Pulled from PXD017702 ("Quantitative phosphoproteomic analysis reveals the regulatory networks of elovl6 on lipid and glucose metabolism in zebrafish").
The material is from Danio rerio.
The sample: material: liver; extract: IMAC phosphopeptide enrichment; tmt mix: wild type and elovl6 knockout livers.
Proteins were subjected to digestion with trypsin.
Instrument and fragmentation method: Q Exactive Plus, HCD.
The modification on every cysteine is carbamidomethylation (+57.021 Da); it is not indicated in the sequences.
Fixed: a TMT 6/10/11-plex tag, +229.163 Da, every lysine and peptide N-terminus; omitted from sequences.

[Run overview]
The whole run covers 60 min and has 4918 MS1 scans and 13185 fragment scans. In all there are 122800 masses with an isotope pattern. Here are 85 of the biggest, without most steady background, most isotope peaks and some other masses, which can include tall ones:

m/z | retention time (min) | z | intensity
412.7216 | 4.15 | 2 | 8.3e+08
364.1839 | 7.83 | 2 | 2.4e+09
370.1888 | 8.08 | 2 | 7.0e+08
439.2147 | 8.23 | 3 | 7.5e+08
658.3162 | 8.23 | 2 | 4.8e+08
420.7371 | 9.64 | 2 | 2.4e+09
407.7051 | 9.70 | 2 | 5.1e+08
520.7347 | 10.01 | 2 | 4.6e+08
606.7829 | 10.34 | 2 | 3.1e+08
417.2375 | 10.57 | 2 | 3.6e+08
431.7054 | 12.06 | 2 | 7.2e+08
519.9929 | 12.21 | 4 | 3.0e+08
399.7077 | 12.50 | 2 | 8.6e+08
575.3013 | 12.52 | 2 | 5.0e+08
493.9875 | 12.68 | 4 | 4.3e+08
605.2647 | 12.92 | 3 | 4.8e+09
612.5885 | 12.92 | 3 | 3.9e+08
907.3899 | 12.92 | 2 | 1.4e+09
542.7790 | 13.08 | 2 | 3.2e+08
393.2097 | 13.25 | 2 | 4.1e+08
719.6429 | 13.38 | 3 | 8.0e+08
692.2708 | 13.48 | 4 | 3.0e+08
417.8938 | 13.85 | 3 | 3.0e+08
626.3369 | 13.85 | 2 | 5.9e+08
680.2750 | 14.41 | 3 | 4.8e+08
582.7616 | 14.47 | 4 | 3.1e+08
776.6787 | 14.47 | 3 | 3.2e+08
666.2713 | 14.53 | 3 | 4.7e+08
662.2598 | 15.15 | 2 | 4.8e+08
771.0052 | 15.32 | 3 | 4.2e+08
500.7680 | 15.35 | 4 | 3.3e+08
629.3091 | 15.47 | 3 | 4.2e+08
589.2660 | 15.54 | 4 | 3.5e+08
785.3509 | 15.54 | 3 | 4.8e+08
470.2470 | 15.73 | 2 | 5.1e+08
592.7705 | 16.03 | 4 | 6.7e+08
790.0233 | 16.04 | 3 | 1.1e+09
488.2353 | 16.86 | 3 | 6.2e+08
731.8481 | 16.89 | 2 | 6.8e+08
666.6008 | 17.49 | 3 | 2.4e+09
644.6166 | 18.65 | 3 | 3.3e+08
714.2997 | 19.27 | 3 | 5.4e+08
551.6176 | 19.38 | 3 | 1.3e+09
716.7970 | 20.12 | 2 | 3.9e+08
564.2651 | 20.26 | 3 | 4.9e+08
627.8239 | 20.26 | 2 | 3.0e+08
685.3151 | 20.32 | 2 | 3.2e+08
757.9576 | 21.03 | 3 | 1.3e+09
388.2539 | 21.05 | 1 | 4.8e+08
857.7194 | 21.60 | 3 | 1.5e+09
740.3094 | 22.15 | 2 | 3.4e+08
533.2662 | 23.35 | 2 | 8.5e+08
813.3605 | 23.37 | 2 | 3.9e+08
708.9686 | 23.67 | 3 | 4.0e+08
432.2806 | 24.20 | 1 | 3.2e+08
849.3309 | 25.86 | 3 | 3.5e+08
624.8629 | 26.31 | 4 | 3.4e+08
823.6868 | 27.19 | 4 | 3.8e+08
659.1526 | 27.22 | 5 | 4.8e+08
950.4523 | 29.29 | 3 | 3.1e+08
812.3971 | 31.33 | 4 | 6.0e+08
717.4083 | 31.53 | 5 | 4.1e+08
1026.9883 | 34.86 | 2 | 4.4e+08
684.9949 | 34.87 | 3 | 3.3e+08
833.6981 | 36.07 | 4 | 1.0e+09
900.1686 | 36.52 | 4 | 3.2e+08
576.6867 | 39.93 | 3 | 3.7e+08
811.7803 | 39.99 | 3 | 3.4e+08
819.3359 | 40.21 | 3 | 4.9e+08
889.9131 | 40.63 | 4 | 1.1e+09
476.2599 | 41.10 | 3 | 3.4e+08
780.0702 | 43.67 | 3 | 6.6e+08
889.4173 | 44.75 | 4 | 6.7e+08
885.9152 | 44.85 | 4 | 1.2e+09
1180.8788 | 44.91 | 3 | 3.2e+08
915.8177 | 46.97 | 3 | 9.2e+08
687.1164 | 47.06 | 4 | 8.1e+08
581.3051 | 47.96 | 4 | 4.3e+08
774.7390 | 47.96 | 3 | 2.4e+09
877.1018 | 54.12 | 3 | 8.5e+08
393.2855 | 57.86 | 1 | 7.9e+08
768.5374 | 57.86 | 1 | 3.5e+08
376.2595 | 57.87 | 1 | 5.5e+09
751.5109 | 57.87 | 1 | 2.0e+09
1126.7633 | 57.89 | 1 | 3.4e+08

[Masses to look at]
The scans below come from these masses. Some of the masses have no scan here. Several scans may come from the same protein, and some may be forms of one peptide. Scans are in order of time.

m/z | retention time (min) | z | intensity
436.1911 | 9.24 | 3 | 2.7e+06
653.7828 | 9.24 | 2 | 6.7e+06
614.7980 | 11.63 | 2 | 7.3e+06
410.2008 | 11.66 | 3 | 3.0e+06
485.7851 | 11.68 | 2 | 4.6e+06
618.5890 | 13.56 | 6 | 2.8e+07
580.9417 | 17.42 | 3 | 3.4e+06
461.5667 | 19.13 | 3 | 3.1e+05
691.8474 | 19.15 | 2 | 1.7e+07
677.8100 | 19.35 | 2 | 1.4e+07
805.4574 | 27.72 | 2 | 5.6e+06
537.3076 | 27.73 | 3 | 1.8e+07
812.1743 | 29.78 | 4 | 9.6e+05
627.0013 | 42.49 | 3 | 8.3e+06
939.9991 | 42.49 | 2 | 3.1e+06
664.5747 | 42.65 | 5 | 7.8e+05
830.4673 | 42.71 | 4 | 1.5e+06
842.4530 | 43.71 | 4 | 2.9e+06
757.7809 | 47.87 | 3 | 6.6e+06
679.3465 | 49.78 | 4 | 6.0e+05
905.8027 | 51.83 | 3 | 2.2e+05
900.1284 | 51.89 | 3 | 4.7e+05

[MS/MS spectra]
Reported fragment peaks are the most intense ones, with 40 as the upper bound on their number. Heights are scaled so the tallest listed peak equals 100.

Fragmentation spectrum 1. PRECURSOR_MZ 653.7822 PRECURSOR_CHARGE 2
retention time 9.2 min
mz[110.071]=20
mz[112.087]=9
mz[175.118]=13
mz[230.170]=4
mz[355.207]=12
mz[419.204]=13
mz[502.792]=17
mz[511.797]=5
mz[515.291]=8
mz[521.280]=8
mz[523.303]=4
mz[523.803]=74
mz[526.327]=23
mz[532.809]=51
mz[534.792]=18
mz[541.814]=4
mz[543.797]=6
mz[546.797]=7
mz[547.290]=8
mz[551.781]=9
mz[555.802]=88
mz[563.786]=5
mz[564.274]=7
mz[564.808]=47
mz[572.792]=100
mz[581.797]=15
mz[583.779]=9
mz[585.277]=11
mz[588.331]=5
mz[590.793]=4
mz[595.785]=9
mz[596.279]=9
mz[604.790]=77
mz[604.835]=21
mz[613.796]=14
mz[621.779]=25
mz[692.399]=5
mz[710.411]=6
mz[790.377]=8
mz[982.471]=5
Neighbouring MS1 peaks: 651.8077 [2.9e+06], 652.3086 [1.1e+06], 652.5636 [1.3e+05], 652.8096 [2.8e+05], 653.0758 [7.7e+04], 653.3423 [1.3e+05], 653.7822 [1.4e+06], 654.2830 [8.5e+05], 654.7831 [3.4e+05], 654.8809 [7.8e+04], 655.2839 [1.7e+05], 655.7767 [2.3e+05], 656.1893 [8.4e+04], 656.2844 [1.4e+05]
Peak assignments:
175.12: y1 +R
419.20: y3 +PM(+15.99)
355.21: y3-CH4SO
585.28: y5-H3PO4
526.33: b3-H3PO4
790.38: b5-H3PO4
604.79: precursor-H3PO4²⁺
621.78: precursor-CH4SO²⁺
112.09: R-NH3 immonium
230.17: whole tag
Call: ARS(+79.97)PS(+79.97)PM(+15.99)R
Match confidence: 90%
Could also be: nothing close
From: Calcium-regulated heat-stable protein 1 (carhsp1, A0A8M1PFD0)

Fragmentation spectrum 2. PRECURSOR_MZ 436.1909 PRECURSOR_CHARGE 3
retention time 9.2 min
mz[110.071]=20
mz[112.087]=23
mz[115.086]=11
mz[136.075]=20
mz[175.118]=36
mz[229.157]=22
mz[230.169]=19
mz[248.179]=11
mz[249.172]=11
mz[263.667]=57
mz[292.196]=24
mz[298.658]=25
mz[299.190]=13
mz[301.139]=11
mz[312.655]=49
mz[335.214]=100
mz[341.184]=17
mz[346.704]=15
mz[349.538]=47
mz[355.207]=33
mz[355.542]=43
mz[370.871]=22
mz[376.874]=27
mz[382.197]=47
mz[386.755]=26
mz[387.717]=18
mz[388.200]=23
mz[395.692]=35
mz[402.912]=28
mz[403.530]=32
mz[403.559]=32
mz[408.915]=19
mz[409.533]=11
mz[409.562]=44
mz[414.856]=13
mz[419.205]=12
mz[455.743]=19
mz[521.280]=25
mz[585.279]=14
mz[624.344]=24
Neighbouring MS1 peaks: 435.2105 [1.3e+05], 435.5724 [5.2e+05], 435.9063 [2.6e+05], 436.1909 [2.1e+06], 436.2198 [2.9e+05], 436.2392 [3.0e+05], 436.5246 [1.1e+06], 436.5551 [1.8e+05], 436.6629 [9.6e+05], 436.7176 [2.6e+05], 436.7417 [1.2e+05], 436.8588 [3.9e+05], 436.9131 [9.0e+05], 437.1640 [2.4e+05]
Peak assignments:
175.12: y1 +R
419.21: y3 +PM(+15.99)
229.16: b2²⁺ +AR
312.66: b3²⁺ +S(+79.97)
355.21: y3-CH4SO
585.28: y5-H3PO4
263.67: b3-H3PO4²⁺
395.69: b5-H3PO4²⁺
403.53: precursor-H3PO4³⁺
414.86: precursor-CH4SO³⁺
112.09: R-NH3 immonium
230.17: whole tag
Call: ARS(+79.97)PS(+79.97)PM(+15.99)R
Match confidence: 95%
Could also be: nothing close
From: Calcium-regulated heat-stable protein 1 (carhsp1, A0A8M1PFD0)

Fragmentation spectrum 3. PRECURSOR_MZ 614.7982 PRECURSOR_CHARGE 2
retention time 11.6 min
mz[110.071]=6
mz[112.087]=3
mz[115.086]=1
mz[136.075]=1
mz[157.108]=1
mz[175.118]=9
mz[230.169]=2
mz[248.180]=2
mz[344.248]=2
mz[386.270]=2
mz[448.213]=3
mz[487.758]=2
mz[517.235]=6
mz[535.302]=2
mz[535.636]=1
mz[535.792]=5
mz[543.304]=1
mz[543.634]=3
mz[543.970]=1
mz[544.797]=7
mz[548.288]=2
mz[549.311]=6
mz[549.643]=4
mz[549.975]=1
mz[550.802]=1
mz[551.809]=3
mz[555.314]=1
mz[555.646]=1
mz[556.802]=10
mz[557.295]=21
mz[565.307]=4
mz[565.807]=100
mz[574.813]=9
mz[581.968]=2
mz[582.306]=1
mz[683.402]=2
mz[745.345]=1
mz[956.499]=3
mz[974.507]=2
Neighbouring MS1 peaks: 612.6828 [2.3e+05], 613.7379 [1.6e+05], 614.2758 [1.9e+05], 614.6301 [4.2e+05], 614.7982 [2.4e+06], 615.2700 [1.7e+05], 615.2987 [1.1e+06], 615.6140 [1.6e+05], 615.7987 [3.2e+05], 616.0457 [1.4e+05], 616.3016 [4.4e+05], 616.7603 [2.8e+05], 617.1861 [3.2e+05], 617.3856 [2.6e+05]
Peak assignments:
175.12: y1 +R
448.21: y4 +SGE
386.27: b1 +R
157.11: y1-H2O
517.24: y5-H3PO4
745.35: y7-H3PO4
683.40: b4-H3PO4
956.50: b7-H3PO4
565.81: precursor-H3PO4²⁺
112.09: R-NH3 immonium
230.17: whole tag
Call: RLDS(+79.97)SGER
Match confidence: 95%
Could also be: nothing close
From: E3 ubiquitin-protein ligase (hectd1, A0A8M3AJX0)

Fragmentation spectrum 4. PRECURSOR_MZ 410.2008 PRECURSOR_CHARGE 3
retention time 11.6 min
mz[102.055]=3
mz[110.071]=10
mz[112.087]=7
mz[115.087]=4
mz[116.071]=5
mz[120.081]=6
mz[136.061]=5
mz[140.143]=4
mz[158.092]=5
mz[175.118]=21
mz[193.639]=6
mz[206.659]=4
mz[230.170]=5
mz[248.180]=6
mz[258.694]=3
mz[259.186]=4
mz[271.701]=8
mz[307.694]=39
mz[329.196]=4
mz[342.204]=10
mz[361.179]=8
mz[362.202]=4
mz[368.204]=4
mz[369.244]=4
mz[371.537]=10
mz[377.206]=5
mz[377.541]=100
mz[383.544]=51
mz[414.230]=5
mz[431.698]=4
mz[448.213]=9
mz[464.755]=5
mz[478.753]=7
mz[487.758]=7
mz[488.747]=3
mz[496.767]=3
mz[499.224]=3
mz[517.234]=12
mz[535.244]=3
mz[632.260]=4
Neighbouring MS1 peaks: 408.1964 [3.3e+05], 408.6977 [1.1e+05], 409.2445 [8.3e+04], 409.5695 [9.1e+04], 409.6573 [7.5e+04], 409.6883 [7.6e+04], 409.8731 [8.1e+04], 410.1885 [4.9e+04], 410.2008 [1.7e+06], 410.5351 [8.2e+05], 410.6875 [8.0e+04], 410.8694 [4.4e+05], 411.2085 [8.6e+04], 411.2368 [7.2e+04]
Peak assignments:
175.12: y1 +R
361.18: y3 +GE
448.21: y4 +S
193.64: b1²⁺ +R
307.69: b3²⁺ +LD
158.09: y1-NH3
517.23: y5-H3PO4
632.26: y6-H3PO4
342.20: b4-H3PO4²⁺
414.23: b6-H3PO4²⁺
478.75: b7-H3PO4²⁺
377.54: precursor-H3PO4³⁺
102.06: E immonium
112.09: R-NH3 immonium
230.17: whole tag
Call: RLDS(+79.97)SGER
Match confidence: 98%
Could also be: nothing close
From: E3 ubiquitin-protein ligase (hectd1, A0A8M3AJX0)

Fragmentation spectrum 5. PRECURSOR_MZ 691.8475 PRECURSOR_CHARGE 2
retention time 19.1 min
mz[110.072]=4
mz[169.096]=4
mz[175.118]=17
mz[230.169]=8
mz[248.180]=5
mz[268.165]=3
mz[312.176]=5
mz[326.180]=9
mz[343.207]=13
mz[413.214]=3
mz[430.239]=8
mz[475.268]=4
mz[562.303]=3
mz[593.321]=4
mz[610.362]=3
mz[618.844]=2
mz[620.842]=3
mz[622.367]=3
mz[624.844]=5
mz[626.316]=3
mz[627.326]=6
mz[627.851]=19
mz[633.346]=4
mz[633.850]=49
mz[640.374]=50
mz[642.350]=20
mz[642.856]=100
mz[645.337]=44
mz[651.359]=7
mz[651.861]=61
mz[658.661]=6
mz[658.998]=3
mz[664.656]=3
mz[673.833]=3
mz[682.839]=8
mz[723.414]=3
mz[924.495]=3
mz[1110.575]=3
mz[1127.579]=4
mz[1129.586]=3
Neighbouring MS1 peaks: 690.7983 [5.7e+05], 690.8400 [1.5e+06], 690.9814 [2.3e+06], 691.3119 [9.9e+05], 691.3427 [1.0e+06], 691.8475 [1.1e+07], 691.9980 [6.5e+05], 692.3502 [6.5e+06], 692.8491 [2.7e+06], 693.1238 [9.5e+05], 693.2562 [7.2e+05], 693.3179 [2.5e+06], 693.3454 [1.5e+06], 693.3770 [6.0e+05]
Peak assignments:
175.12: y1 +R
343.21: y3 +PA
430.24: y4 +S
640.37: y6 +PL
475.27: b3 +GTS
562.30: b4 +S
326.18: y3-NH3
413.21: y4-NH3
622.37: y6-H2O
312.18: y6-NH3²⁺
723.41: y7-H3PO4
645.34: b5-H3PO4
642.86: precursor-H3PO4²⁺
682.84: precursor-H2O²⁺
169.10: internal-PA
230.17: whole tag
Call: GTSST(+79.97)PLSPAR
Match confidence: 98%
Could also be: nothing close
From: Lamin-B1 isoform X1 (lmnb1, A0AC58GIK1)

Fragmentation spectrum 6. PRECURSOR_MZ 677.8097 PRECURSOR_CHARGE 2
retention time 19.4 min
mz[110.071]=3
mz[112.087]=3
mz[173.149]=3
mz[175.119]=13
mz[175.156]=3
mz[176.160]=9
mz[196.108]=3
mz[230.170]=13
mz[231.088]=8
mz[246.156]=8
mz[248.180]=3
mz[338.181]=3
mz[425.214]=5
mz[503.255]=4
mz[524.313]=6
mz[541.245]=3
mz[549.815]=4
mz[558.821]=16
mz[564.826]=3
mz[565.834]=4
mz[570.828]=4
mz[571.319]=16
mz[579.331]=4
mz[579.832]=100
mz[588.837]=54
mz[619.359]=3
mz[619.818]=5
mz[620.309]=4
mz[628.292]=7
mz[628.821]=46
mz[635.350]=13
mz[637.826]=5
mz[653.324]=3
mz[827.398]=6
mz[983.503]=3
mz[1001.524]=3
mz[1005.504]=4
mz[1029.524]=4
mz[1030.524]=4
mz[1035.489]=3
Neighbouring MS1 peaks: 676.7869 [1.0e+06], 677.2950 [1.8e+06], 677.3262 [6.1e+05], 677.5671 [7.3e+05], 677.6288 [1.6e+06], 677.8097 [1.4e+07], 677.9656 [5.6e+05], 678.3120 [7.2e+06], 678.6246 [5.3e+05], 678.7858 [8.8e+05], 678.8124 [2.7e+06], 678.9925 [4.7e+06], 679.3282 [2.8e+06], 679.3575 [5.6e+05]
Peak assignments:
175.12: y1 +R
338.18: y2 +Y
425.21: y3 +S
635.35: y5 +PI
628.82: precursor-H3PO4²⁺
112.09: R-NH3 immonium
230.17: whole tag
Call: S(+79.97)RS(+79.97)PISYR
Match confidence: 70%
Could also be: nothing close
From: RNA binding motif protein 12B (rbm12bb, E7F6E2), if the peptide is right

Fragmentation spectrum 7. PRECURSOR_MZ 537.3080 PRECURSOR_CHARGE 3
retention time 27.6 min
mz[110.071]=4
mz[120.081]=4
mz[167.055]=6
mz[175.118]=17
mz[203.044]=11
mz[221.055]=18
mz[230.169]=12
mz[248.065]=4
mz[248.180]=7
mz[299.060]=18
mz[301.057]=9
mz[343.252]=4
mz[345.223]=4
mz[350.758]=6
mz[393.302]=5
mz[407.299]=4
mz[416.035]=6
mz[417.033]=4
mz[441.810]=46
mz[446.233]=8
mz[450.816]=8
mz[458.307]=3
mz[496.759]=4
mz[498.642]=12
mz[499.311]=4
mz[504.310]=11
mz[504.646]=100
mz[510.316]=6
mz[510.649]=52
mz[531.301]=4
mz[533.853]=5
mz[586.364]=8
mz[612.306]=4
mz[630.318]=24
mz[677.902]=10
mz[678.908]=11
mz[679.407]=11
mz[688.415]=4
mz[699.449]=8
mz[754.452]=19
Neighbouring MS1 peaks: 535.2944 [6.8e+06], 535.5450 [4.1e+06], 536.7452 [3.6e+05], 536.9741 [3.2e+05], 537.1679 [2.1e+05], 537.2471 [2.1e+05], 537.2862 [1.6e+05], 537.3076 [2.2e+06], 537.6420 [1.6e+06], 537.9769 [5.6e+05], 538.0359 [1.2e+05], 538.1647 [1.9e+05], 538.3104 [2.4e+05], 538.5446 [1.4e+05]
Peak assignments:
175.12: y1 +R
446.23: y4 +PSS
630.32: y6 +PS
343.25: b1 +L
350.76: b2²⁺ +K
407.30: b3²⁺ +L
612.31: y6-H2O
441.81: b4-H3PO4²⁺
533.85: b6-H3PO4²⁺
504.65: precursor-H3PO4³⁺
531.30: precursor-H2O³⁺
230.17: whole tag
Call: LKLS(+79.97)PSPSSR
Match confidence: 98%
Could also be: nothing close
From: Lamin-B1 isoform X1 (lmnb1, A0AC58GIK1)

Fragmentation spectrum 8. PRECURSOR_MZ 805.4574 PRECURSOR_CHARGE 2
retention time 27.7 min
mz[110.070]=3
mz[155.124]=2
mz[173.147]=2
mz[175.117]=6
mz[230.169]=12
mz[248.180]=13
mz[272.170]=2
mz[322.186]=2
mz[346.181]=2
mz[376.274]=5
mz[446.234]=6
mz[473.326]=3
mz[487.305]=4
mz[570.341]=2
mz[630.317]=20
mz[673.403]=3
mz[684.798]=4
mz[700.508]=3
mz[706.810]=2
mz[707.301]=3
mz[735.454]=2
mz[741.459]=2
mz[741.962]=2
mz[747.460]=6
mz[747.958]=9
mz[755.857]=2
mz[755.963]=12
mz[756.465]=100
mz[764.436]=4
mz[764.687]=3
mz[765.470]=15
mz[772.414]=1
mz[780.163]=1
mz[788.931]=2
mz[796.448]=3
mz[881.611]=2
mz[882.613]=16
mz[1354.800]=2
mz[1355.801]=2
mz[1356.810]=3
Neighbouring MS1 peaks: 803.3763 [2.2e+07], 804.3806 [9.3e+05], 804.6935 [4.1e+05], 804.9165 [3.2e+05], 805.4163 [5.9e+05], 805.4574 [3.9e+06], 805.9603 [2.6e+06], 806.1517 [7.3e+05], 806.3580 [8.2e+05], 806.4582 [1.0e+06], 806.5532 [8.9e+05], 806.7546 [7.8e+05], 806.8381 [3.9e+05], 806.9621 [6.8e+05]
Same neutral mass as scan 7, in a different charge state and at about the same time. Recurring here: that scan's y1, y4 and y6.
Peak assignments:
175.12: y1 +R
446.23: y4 +PSS
630.32: y6 +PS
700.51: b2 +LK
882.61: b4-H3PO4
756.47: precursor-H3PO4²⁺
796.45: precursor-H2O²⁺
230.17: whole tag
Call: LKLS(+79.97)PSPSSR
Match confidence: 90%
Could also be: nothing close
From: Lamin-B1 isoform X1 (lmnb1, A0AC58GIK1)

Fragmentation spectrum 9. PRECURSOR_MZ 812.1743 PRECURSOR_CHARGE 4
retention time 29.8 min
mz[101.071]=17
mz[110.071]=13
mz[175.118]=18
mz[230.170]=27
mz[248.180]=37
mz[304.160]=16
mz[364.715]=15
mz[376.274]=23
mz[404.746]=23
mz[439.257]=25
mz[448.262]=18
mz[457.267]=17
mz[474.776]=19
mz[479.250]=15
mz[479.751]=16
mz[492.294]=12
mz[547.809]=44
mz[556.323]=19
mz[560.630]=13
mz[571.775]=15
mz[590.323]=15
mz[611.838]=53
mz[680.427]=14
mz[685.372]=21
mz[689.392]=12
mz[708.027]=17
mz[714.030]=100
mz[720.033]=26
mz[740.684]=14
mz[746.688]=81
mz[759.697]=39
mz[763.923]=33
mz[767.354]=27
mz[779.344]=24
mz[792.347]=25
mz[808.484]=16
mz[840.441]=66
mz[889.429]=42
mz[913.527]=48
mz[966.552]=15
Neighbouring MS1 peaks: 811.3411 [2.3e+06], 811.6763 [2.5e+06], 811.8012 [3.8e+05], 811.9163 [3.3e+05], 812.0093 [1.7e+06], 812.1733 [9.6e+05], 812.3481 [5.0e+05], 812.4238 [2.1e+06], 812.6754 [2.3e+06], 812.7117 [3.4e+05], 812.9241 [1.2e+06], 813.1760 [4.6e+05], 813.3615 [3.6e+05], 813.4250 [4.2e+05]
Peak assignments:
376.27: y1 +K
913.53: y6
457.27: y6²⁺
889.43: y13²⁺
680.43: b4
808.48: b5 +Q
404.75: b5²⁺
448.26: b6²⁺ +S
966.55: b7 +A
547.81: b8²⁺ +Q
611.84: b9²⁺ +Q
685.37: b10²⁺ +F
840.44: y13-H3PO4²⁺
439.26: b6-H2O²⁺
474.78: b7-H2O²⁺
101.07: Q immonium
110.07: H immonium
230.17: whole tag
Call: LHSLQSAQQFVPPQTHHS(+79.97)PPQSQK
Match confidence: 75%
Could also be: LHSLQSAQQFVPPQT(+79.97)HHSPPQSQK 10%
From: glycogenin glucosyltransferase (gyg2, B8A4T7)

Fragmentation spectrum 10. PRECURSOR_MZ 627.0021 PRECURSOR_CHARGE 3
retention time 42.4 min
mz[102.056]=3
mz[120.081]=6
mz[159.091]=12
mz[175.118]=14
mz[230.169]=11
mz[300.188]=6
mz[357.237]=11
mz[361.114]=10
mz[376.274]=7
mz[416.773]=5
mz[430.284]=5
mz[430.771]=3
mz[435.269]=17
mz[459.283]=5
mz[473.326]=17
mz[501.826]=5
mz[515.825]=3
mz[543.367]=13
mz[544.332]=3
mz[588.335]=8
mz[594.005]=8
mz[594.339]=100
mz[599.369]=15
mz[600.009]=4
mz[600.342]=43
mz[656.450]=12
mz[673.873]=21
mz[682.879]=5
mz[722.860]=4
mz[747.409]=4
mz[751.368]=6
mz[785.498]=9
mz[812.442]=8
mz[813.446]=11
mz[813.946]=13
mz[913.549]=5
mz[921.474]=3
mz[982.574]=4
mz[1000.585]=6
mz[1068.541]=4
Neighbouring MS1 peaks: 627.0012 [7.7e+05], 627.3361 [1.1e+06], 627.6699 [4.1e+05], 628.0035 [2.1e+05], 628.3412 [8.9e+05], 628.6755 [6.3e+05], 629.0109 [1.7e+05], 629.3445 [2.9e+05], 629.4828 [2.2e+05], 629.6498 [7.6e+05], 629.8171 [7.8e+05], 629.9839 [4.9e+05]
Peak assignments:
175.12: y1 +R
435.27: y3 +FL
751.37: y7
921.47: y9 +GL
1068.54: y10 +F
722.86: b10²⁺
357.24: b3-H3PO4²⁺
430.77: b4-H3PO4²⁺
459.28: b5-H3PO4²⁺
515.83: b6-H3PO4²⁺
544.33: b7-H3PO4²⁺
673.87: b10-H3PO4²⁺
747.41: b11-H3PO4²⁺
594.34: precursor-H3PO4³⁺
120.08: F immonium
230.17: whole tag
Call: KGS(+79.97)FGLGSGDFLR
Match confidence: 99%
Could also be: nothing close
From: Membrane-associated phosphatidylinositol transfer protein 2 isoform X1 (pitpnm2, A0AC58GNP7)

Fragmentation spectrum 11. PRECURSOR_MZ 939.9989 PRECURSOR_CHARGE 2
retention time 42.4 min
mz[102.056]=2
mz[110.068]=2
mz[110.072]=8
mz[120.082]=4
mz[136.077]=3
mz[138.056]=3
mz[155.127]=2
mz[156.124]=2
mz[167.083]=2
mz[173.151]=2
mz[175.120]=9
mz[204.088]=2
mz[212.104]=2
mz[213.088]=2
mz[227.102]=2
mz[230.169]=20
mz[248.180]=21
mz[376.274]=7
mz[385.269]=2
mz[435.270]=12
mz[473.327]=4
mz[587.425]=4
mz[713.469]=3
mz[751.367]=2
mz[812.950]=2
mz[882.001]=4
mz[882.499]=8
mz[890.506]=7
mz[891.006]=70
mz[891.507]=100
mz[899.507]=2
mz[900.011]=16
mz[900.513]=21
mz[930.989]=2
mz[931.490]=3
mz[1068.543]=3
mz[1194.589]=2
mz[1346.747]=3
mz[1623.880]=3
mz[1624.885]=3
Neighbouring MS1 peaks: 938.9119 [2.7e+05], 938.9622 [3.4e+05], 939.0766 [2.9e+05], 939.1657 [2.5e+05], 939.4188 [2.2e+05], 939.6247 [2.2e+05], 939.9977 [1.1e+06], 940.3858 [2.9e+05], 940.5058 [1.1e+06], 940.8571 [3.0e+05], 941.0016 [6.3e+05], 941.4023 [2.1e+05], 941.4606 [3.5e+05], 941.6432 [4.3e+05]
Same neutral mass as scan 10, at another charge and at about the same time. Shared peaks include that scan's y1, y3, y7 and y10.
Peak assignments:
175.12: y1 +R
435.27: y3 +FL
751.37: y7
1068.54: y10 +FGL
587.43: b1 +K
1194.59: y12-H3PO4
713.47: b3-H3PO4
1346.75: b10-H3PO4
891.01: precursor-H3PO4²⁺
930.99: precursor-H2O²⁺
120.08: F immonium
230.17: whole tag
891.51: precursor-H3PO4²⁺+i
931.49: precursor-H2O²⁺+i
Call: KGS(+79.97)FGLGSGDFLR
Match confidence: 90%
Could also be: nothing close
From: Membrane-associated phosphatidylinositol transfer protein 2 isoform X1 (pitpnm2, A0AC58GNP7)

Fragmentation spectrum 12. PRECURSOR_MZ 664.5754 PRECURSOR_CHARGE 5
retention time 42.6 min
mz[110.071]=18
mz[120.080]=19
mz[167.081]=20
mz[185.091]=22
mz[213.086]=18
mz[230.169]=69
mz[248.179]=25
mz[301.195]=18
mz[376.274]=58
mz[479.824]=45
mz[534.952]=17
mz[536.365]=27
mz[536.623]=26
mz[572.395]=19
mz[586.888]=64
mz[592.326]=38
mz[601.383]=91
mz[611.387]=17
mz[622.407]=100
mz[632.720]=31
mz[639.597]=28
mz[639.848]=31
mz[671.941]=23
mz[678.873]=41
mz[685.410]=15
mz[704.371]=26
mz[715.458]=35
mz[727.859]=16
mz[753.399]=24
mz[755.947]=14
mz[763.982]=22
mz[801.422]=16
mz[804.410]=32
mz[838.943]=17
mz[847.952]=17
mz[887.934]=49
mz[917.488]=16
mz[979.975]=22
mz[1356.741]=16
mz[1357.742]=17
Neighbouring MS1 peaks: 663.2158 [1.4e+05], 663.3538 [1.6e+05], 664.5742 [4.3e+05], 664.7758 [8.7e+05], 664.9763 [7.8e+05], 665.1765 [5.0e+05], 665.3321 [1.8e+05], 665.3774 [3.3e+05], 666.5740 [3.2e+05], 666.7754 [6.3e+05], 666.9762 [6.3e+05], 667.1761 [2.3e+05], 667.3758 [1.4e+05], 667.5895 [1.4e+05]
Peak assignments:
376.27: y1 +K
601.38: y3 +PQ
301.20: y3²⁺
479.82: y4²⁺ +K
536.37: y5²⁺ +I
586.89: y6²⁺ +T
622.41: y7²⁺ +A
671.94: y8²⁺ +V
715.46: y9²⁺ +S
763.98: y10²⁺ +P
592.33: b3 +TFN
804.41: b5 +PD
917.49: b6 +L
727.86: b10²⁺
1356.74: b10-H3PO4
678.87: b10-H3PO4²⁺
847.95: b14-H3PO4²⁺
887.93: b14-H2O²⁺
979.98: b16-H2O²⁺
167.08: internal-SP-H2O
185.09: internal-SP
213.09: internal-PD
572.40: internal-TIK
120.08: F immonium
230.17: whole tag
1357.74: b10-H3PO4+i
Call: TFNPDLLSRT(+79.97)PPGSPSVATIKPQK
Match confidence: 75%
Could also be: TFNPDLLS(+79.97)RTPPGSPSVATIKPQK 20%
From: Pleckstrin homology domain-containing family A member 8 (plekha8, Q5U3N0)

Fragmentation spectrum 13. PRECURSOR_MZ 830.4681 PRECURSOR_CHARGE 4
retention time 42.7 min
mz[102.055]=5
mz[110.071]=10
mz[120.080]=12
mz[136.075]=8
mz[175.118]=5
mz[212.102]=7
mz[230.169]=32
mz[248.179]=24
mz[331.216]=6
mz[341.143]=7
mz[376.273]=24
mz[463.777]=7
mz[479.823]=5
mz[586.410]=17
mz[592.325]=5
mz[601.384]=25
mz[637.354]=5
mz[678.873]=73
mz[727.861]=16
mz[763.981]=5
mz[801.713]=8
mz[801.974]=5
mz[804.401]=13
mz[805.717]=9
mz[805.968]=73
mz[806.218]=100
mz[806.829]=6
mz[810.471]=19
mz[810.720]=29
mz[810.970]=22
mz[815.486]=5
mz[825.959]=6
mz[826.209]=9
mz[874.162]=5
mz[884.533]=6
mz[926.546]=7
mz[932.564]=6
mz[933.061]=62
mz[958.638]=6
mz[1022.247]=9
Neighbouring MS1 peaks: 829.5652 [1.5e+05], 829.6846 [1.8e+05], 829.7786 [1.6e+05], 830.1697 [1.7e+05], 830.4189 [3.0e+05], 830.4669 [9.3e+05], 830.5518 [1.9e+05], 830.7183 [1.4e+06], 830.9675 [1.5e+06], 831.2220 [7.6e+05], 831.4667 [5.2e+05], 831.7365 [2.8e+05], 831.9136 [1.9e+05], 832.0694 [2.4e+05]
Peak assignments:
376.27: y1 +K
601.38: y3 +PQ
958.64: y4 +K
479.82: y4²⁺
763.98: y10²⁺
884.53: y13²⁺ +PGS
933.06: y14²⁺ +P
331.22: b1 +T
592.33: b3 +FN
804.40: b5 +PD
637.35: b9²⁺
727.86: b10²⁺ +T(+79.97)
678.87: b10-H3PO4²⁺
805.97: precursor-H3PO4⁴⁺
825.96: precursor-H2O⁴⁺
826.21: precursor-NH3⁴⁺
212.10: internal-NP
120.08: F immonium
230.17: whole tag
806.22: precursor-H3PO4⁴⁺+i
Call: TFNPDLLSRT(+79.97)PPGSPSVATIKPQK
Match confidence: 85%
Could also be: nothing close
From: Pleckstrin homology domain-containing family A member 8 (plekha8, Q5U3N0)

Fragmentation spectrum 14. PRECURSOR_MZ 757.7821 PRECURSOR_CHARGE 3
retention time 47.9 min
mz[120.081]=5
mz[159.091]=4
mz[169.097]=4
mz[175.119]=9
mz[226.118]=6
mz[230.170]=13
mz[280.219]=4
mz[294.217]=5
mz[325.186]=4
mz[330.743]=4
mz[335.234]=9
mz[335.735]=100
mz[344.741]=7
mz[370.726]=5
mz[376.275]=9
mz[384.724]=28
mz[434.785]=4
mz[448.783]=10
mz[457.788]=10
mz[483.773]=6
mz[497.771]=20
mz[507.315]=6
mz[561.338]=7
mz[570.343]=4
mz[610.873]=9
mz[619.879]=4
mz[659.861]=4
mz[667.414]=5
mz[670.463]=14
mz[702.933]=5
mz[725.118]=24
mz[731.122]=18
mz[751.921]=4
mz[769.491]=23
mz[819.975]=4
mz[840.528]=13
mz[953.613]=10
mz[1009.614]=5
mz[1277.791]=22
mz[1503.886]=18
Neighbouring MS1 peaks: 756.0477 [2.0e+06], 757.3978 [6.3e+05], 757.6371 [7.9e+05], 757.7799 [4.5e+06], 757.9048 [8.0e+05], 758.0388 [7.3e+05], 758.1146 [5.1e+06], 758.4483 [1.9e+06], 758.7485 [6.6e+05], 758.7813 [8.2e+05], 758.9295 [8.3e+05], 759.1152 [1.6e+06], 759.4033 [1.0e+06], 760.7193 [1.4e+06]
Peak assignments:
175.12: y1 +R
769.49: y7
840.53: y8 +A
953.61: y9 +L
1277.79: y13
1503.89: y15 +PE
294.22: b1²⁺ +K
384.72: b2²⁺ +T(+79.97)
497.77: b4²⁺ +PE
659.86: b8²⁺
751.92: b10²⁺ +LA
670.46: b2-H3PO4
335.74: b2-H3PO4²⁺
448.78: b4-H3PO4²⁺
561.34: b7-H3PO4²⁺
610.87: b8-H3PO4²⁺
667.41: b9-H3PO4²⁺
702.93: b10-H3PO4²⁺
725.12: precursor-H3PO4³⁺
169.10: internal-AP
226.12: internal-PGA
325.19: internal-PGAV
230.17: whole tag
Call: KT(+79.97)PEPGAVLAPAVTLLR
Match confidence: 99%
Could also be: nothing close
From: DENN domain-containing protein 1A isoform X3 (dennd1a, A0A8M2B8G4)

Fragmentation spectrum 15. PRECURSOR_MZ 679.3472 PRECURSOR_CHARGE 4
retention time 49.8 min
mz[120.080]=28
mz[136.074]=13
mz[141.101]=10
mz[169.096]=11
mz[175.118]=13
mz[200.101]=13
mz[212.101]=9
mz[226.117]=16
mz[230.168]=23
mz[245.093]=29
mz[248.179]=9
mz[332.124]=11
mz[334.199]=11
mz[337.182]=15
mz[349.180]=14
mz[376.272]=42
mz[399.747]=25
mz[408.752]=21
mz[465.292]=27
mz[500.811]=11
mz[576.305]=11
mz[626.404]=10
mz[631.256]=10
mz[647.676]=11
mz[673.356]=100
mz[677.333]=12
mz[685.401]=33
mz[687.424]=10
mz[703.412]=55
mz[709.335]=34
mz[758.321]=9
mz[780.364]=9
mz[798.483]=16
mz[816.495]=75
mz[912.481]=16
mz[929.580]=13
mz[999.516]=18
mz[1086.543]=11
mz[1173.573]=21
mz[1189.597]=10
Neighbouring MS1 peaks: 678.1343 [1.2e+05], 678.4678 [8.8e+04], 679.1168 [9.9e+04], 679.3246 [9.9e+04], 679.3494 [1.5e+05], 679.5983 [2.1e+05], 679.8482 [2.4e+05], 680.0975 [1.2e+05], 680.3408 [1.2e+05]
Peak assignments:
175.12: y1 +R
349.18: y3 +SS
576.31: y5 +NL
673.36: y6 +P
337.18: y6²⁺
758.32: y14²⁺
703.41: b5
816.50: b6 +L
929.58: b7 +L
912.48: y9-H3PO4
999.52: y10-H3PO4
1086.54: y11-H3PO4
1173.57: y12-H3PO4
709.34: y14-H3PO4²⁺
685.40: b5-H2O
798.48: b6-H2O
141.10: internal-AP-CO
169.10: internal-AP
200.10: internal-AAG
212.10: internal-PN
226.12: internal-GAP
245.09: internal-PM(+15.99)
332.12: internal-PM(+15.99)S
230.17: whole tag
Call: LSVSSLLAAGAPM(+15.99)SSSAS(+79.97)VPNLSSR
Match confidence: 90%
Could also be: LSVSSLLAAGAPM(+15.99)SSS(+79.97)ASVPNLSSR 5%
From: E3 ubiquitin-protein ligase (hectd1, A0A8M3AJX0)

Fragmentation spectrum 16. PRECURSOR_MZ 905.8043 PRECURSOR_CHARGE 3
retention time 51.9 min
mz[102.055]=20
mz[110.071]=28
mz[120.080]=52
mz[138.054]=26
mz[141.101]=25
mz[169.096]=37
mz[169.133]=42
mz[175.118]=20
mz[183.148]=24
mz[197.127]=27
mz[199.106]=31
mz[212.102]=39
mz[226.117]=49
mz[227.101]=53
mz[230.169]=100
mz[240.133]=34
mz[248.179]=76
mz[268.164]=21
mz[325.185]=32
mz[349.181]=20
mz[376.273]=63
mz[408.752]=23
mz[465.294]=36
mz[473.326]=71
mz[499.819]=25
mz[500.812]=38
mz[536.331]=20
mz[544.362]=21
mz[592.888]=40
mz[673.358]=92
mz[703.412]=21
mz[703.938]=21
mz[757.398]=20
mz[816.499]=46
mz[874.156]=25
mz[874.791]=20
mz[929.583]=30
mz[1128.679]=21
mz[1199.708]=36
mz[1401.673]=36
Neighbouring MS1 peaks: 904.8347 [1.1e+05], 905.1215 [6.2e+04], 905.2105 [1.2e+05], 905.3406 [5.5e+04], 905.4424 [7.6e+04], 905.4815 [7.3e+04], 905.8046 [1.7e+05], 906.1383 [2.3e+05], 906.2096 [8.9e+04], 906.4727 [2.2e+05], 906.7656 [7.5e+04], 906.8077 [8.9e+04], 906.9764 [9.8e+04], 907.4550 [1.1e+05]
Peak assignments:
175.12: y1 +R
349.18: y3 +SS
673.36: y6 +PNL
703.41: b5
816.50: b6 +L
929.58: b7 +L
1128.68: b10 +AAG
1199.71: b11 +A
230.17: whole tag
Call: LSVSSLLAAGAPM(+15.99)SSSAS(+79.97)VPNLSSR at M+1
Match confidence: 30%
Could also be: LSVSSLLAAGAPM(+15.99)SSS(+79.97)ASVPNLSSR at M+1 25%; LSVSSLLAAGAPM(+15.99)SS(+79.97)SASVPNLSSR at M+1 20%; LSVSSLLAAGAPM(+15.99)S(+79.97)SSASVPNLSSR at M+1 15%
From: E3 ubiquitin-protein ligase (hectd1, A0A8M3AJX0)

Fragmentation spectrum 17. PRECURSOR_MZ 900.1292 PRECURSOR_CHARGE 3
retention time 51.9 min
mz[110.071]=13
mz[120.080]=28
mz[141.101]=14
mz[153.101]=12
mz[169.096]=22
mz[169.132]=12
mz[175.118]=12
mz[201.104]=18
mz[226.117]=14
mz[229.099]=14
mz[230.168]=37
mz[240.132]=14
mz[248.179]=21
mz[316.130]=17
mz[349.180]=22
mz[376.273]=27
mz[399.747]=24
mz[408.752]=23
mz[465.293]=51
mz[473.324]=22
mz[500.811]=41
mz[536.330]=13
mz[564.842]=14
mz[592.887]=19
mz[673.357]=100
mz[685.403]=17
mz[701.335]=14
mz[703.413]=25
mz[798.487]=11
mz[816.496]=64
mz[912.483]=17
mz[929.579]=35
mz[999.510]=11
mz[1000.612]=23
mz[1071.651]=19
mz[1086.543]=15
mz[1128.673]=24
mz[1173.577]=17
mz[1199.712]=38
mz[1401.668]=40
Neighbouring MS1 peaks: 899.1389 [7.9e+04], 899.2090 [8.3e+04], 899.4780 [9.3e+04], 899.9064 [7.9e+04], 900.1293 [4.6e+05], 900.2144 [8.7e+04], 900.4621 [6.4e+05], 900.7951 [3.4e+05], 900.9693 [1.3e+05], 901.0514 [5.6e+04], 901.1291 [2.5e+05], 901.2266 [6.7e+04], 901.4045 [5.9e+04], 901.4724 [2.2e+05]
Compared with scan 15, the neutral mass is about 15.99 Da lighter. Shared peaks include scan 15's b5, b6, b7, y1, y3 and y6.
Peak assignments:
175.12: y1 +R
349.18: y3 +SS
673.36: y6 +PNL
703.41: b5
816.50: b6 +L
929.58: b7 +L
1000.61: b8 +A
1071.65: b9 +A
1128.67: b10 +G
1199.71: b11 +A
912.48: y9-H3PO4
999.51: y10-H3PO4
1086.54: y11-H3PO4
1173.58: y12-H3PO4
1401.67: y14-H3PO4
701.34: y14-H3PO4²⁺
685.40: b5-H2O
798.49: b6-H2O
141.10: internal-AP-CO
169.10: internal-AP
201.10: internal-PM-CO
226.12: internal-GAP
229.10: internal-PM
316.13: internal-PMS
230.17: whole tag
Call: LSVSSLLAAGAPMSSSAS(+79.97)VPNLSSR
Match confidence: 90%
Could also be: LSVSSLLAAGAPMSSS(+79.97)ASVPNLSSR 10%
From: E3 ubiquitin-protein ligase (hectd1, A0A8M3AJX0)

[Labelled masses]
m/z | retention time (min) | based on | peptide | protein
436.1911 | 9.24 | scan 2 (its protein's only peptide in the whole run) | ARS(+79.97)PS(+79.97)PM(+15.99)R | carhsp1 (rests on one peptide)
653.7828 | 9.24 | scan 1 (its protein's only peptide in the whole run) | ARS(+79.97)PS(+79.97)PM(+15.99)R | carhsp1 (rests on one peptide)
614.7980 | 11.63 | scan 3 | RLDS(+79.97)SGER | hectd1
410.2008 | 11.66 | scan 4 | RLDS(+79.97)SGER | hectd1
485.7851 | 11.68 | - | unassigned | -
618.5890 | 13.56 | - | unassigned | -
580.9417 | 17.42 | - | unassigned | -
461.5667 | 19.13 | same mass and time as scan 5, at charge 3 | GTSST(+79.97)PLSPAR | lmnb1
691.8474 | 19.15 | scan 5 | GTSST(+79.97)PLSPAR | lmnb1
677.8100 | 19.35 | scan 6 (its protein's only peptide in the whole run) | S(+79.97)RS(+79.97)PISYR (uncertain) | rbm12bb, if the peptide is right (rests on one peptide)
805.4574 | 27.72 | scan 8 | LKLS(+79.97)PSPSSR | lmnb1
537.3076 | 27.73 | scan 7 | LKLS(+79.97)PSPSSR | lmnb1
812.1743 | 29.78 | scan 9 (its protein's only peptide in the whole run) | LHSLQSAQQFVPPQTHHS(+79.97)PPQSQK (site uncertain) | gyg2 (rests on one peptide)
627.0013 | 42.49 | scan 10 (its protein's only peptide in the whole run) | KGS(+79.97)FGLGSGDFLR | pitpnm2 (rests on one peptide)
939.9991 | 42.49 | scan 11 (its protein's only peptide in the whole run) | KGS(+79.97)FGLGSGDFLR | pitpnm2 (rests on one peptide)
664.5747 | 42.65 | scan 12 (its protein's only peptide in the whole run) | TFNPDLLSRT(+79.97)PPGSPSVATIKPQK (site uncertain) | plekha8 (rests on one peptide)
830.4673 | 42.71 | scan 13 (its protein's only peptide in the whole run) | TFNPDLLSRT(+79.97)PPGSPSVATIKPQK | plekha8 (rests on one peptide)
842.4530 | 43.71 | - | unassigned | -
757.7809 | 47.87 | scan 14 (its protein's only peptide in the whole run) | KT(+79.97)PEPGAVLAPAVTLLR | dennd1a (rests on one peptide)
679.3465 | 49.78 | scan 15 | LSVSSLLAAGAPM(+15.99)SSSAS(+79.97)VPNLSSR (site uncertain) | hectd1
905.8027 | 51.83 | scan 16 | LSVSSLLAAGAPM(+15.99)SSSAS(+79.97)VPNLSSR at M+1 (site uncertain) | hectd1
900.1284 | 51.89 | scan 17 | LSVSSLLAAGAPMSSSAS(+79.97)VPNLSSR (site uncertain) | hectd1

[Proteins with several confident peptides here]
- Scans 3, 4, 15, 16 and 17: 2 peptides of E3 ubiquitin-protein ligase (hectd1, A0A8M3AJX0). These scans cover residues 354-361 and 1516-1540 of its 2585 residues.
- Scans 5, 7 and 8: 2 peptides of Lamin-B1 isoform X1 (lmnb1, A0AC58GIK1). These scans cover residues 17-27 and 389-398 of its 588 residues.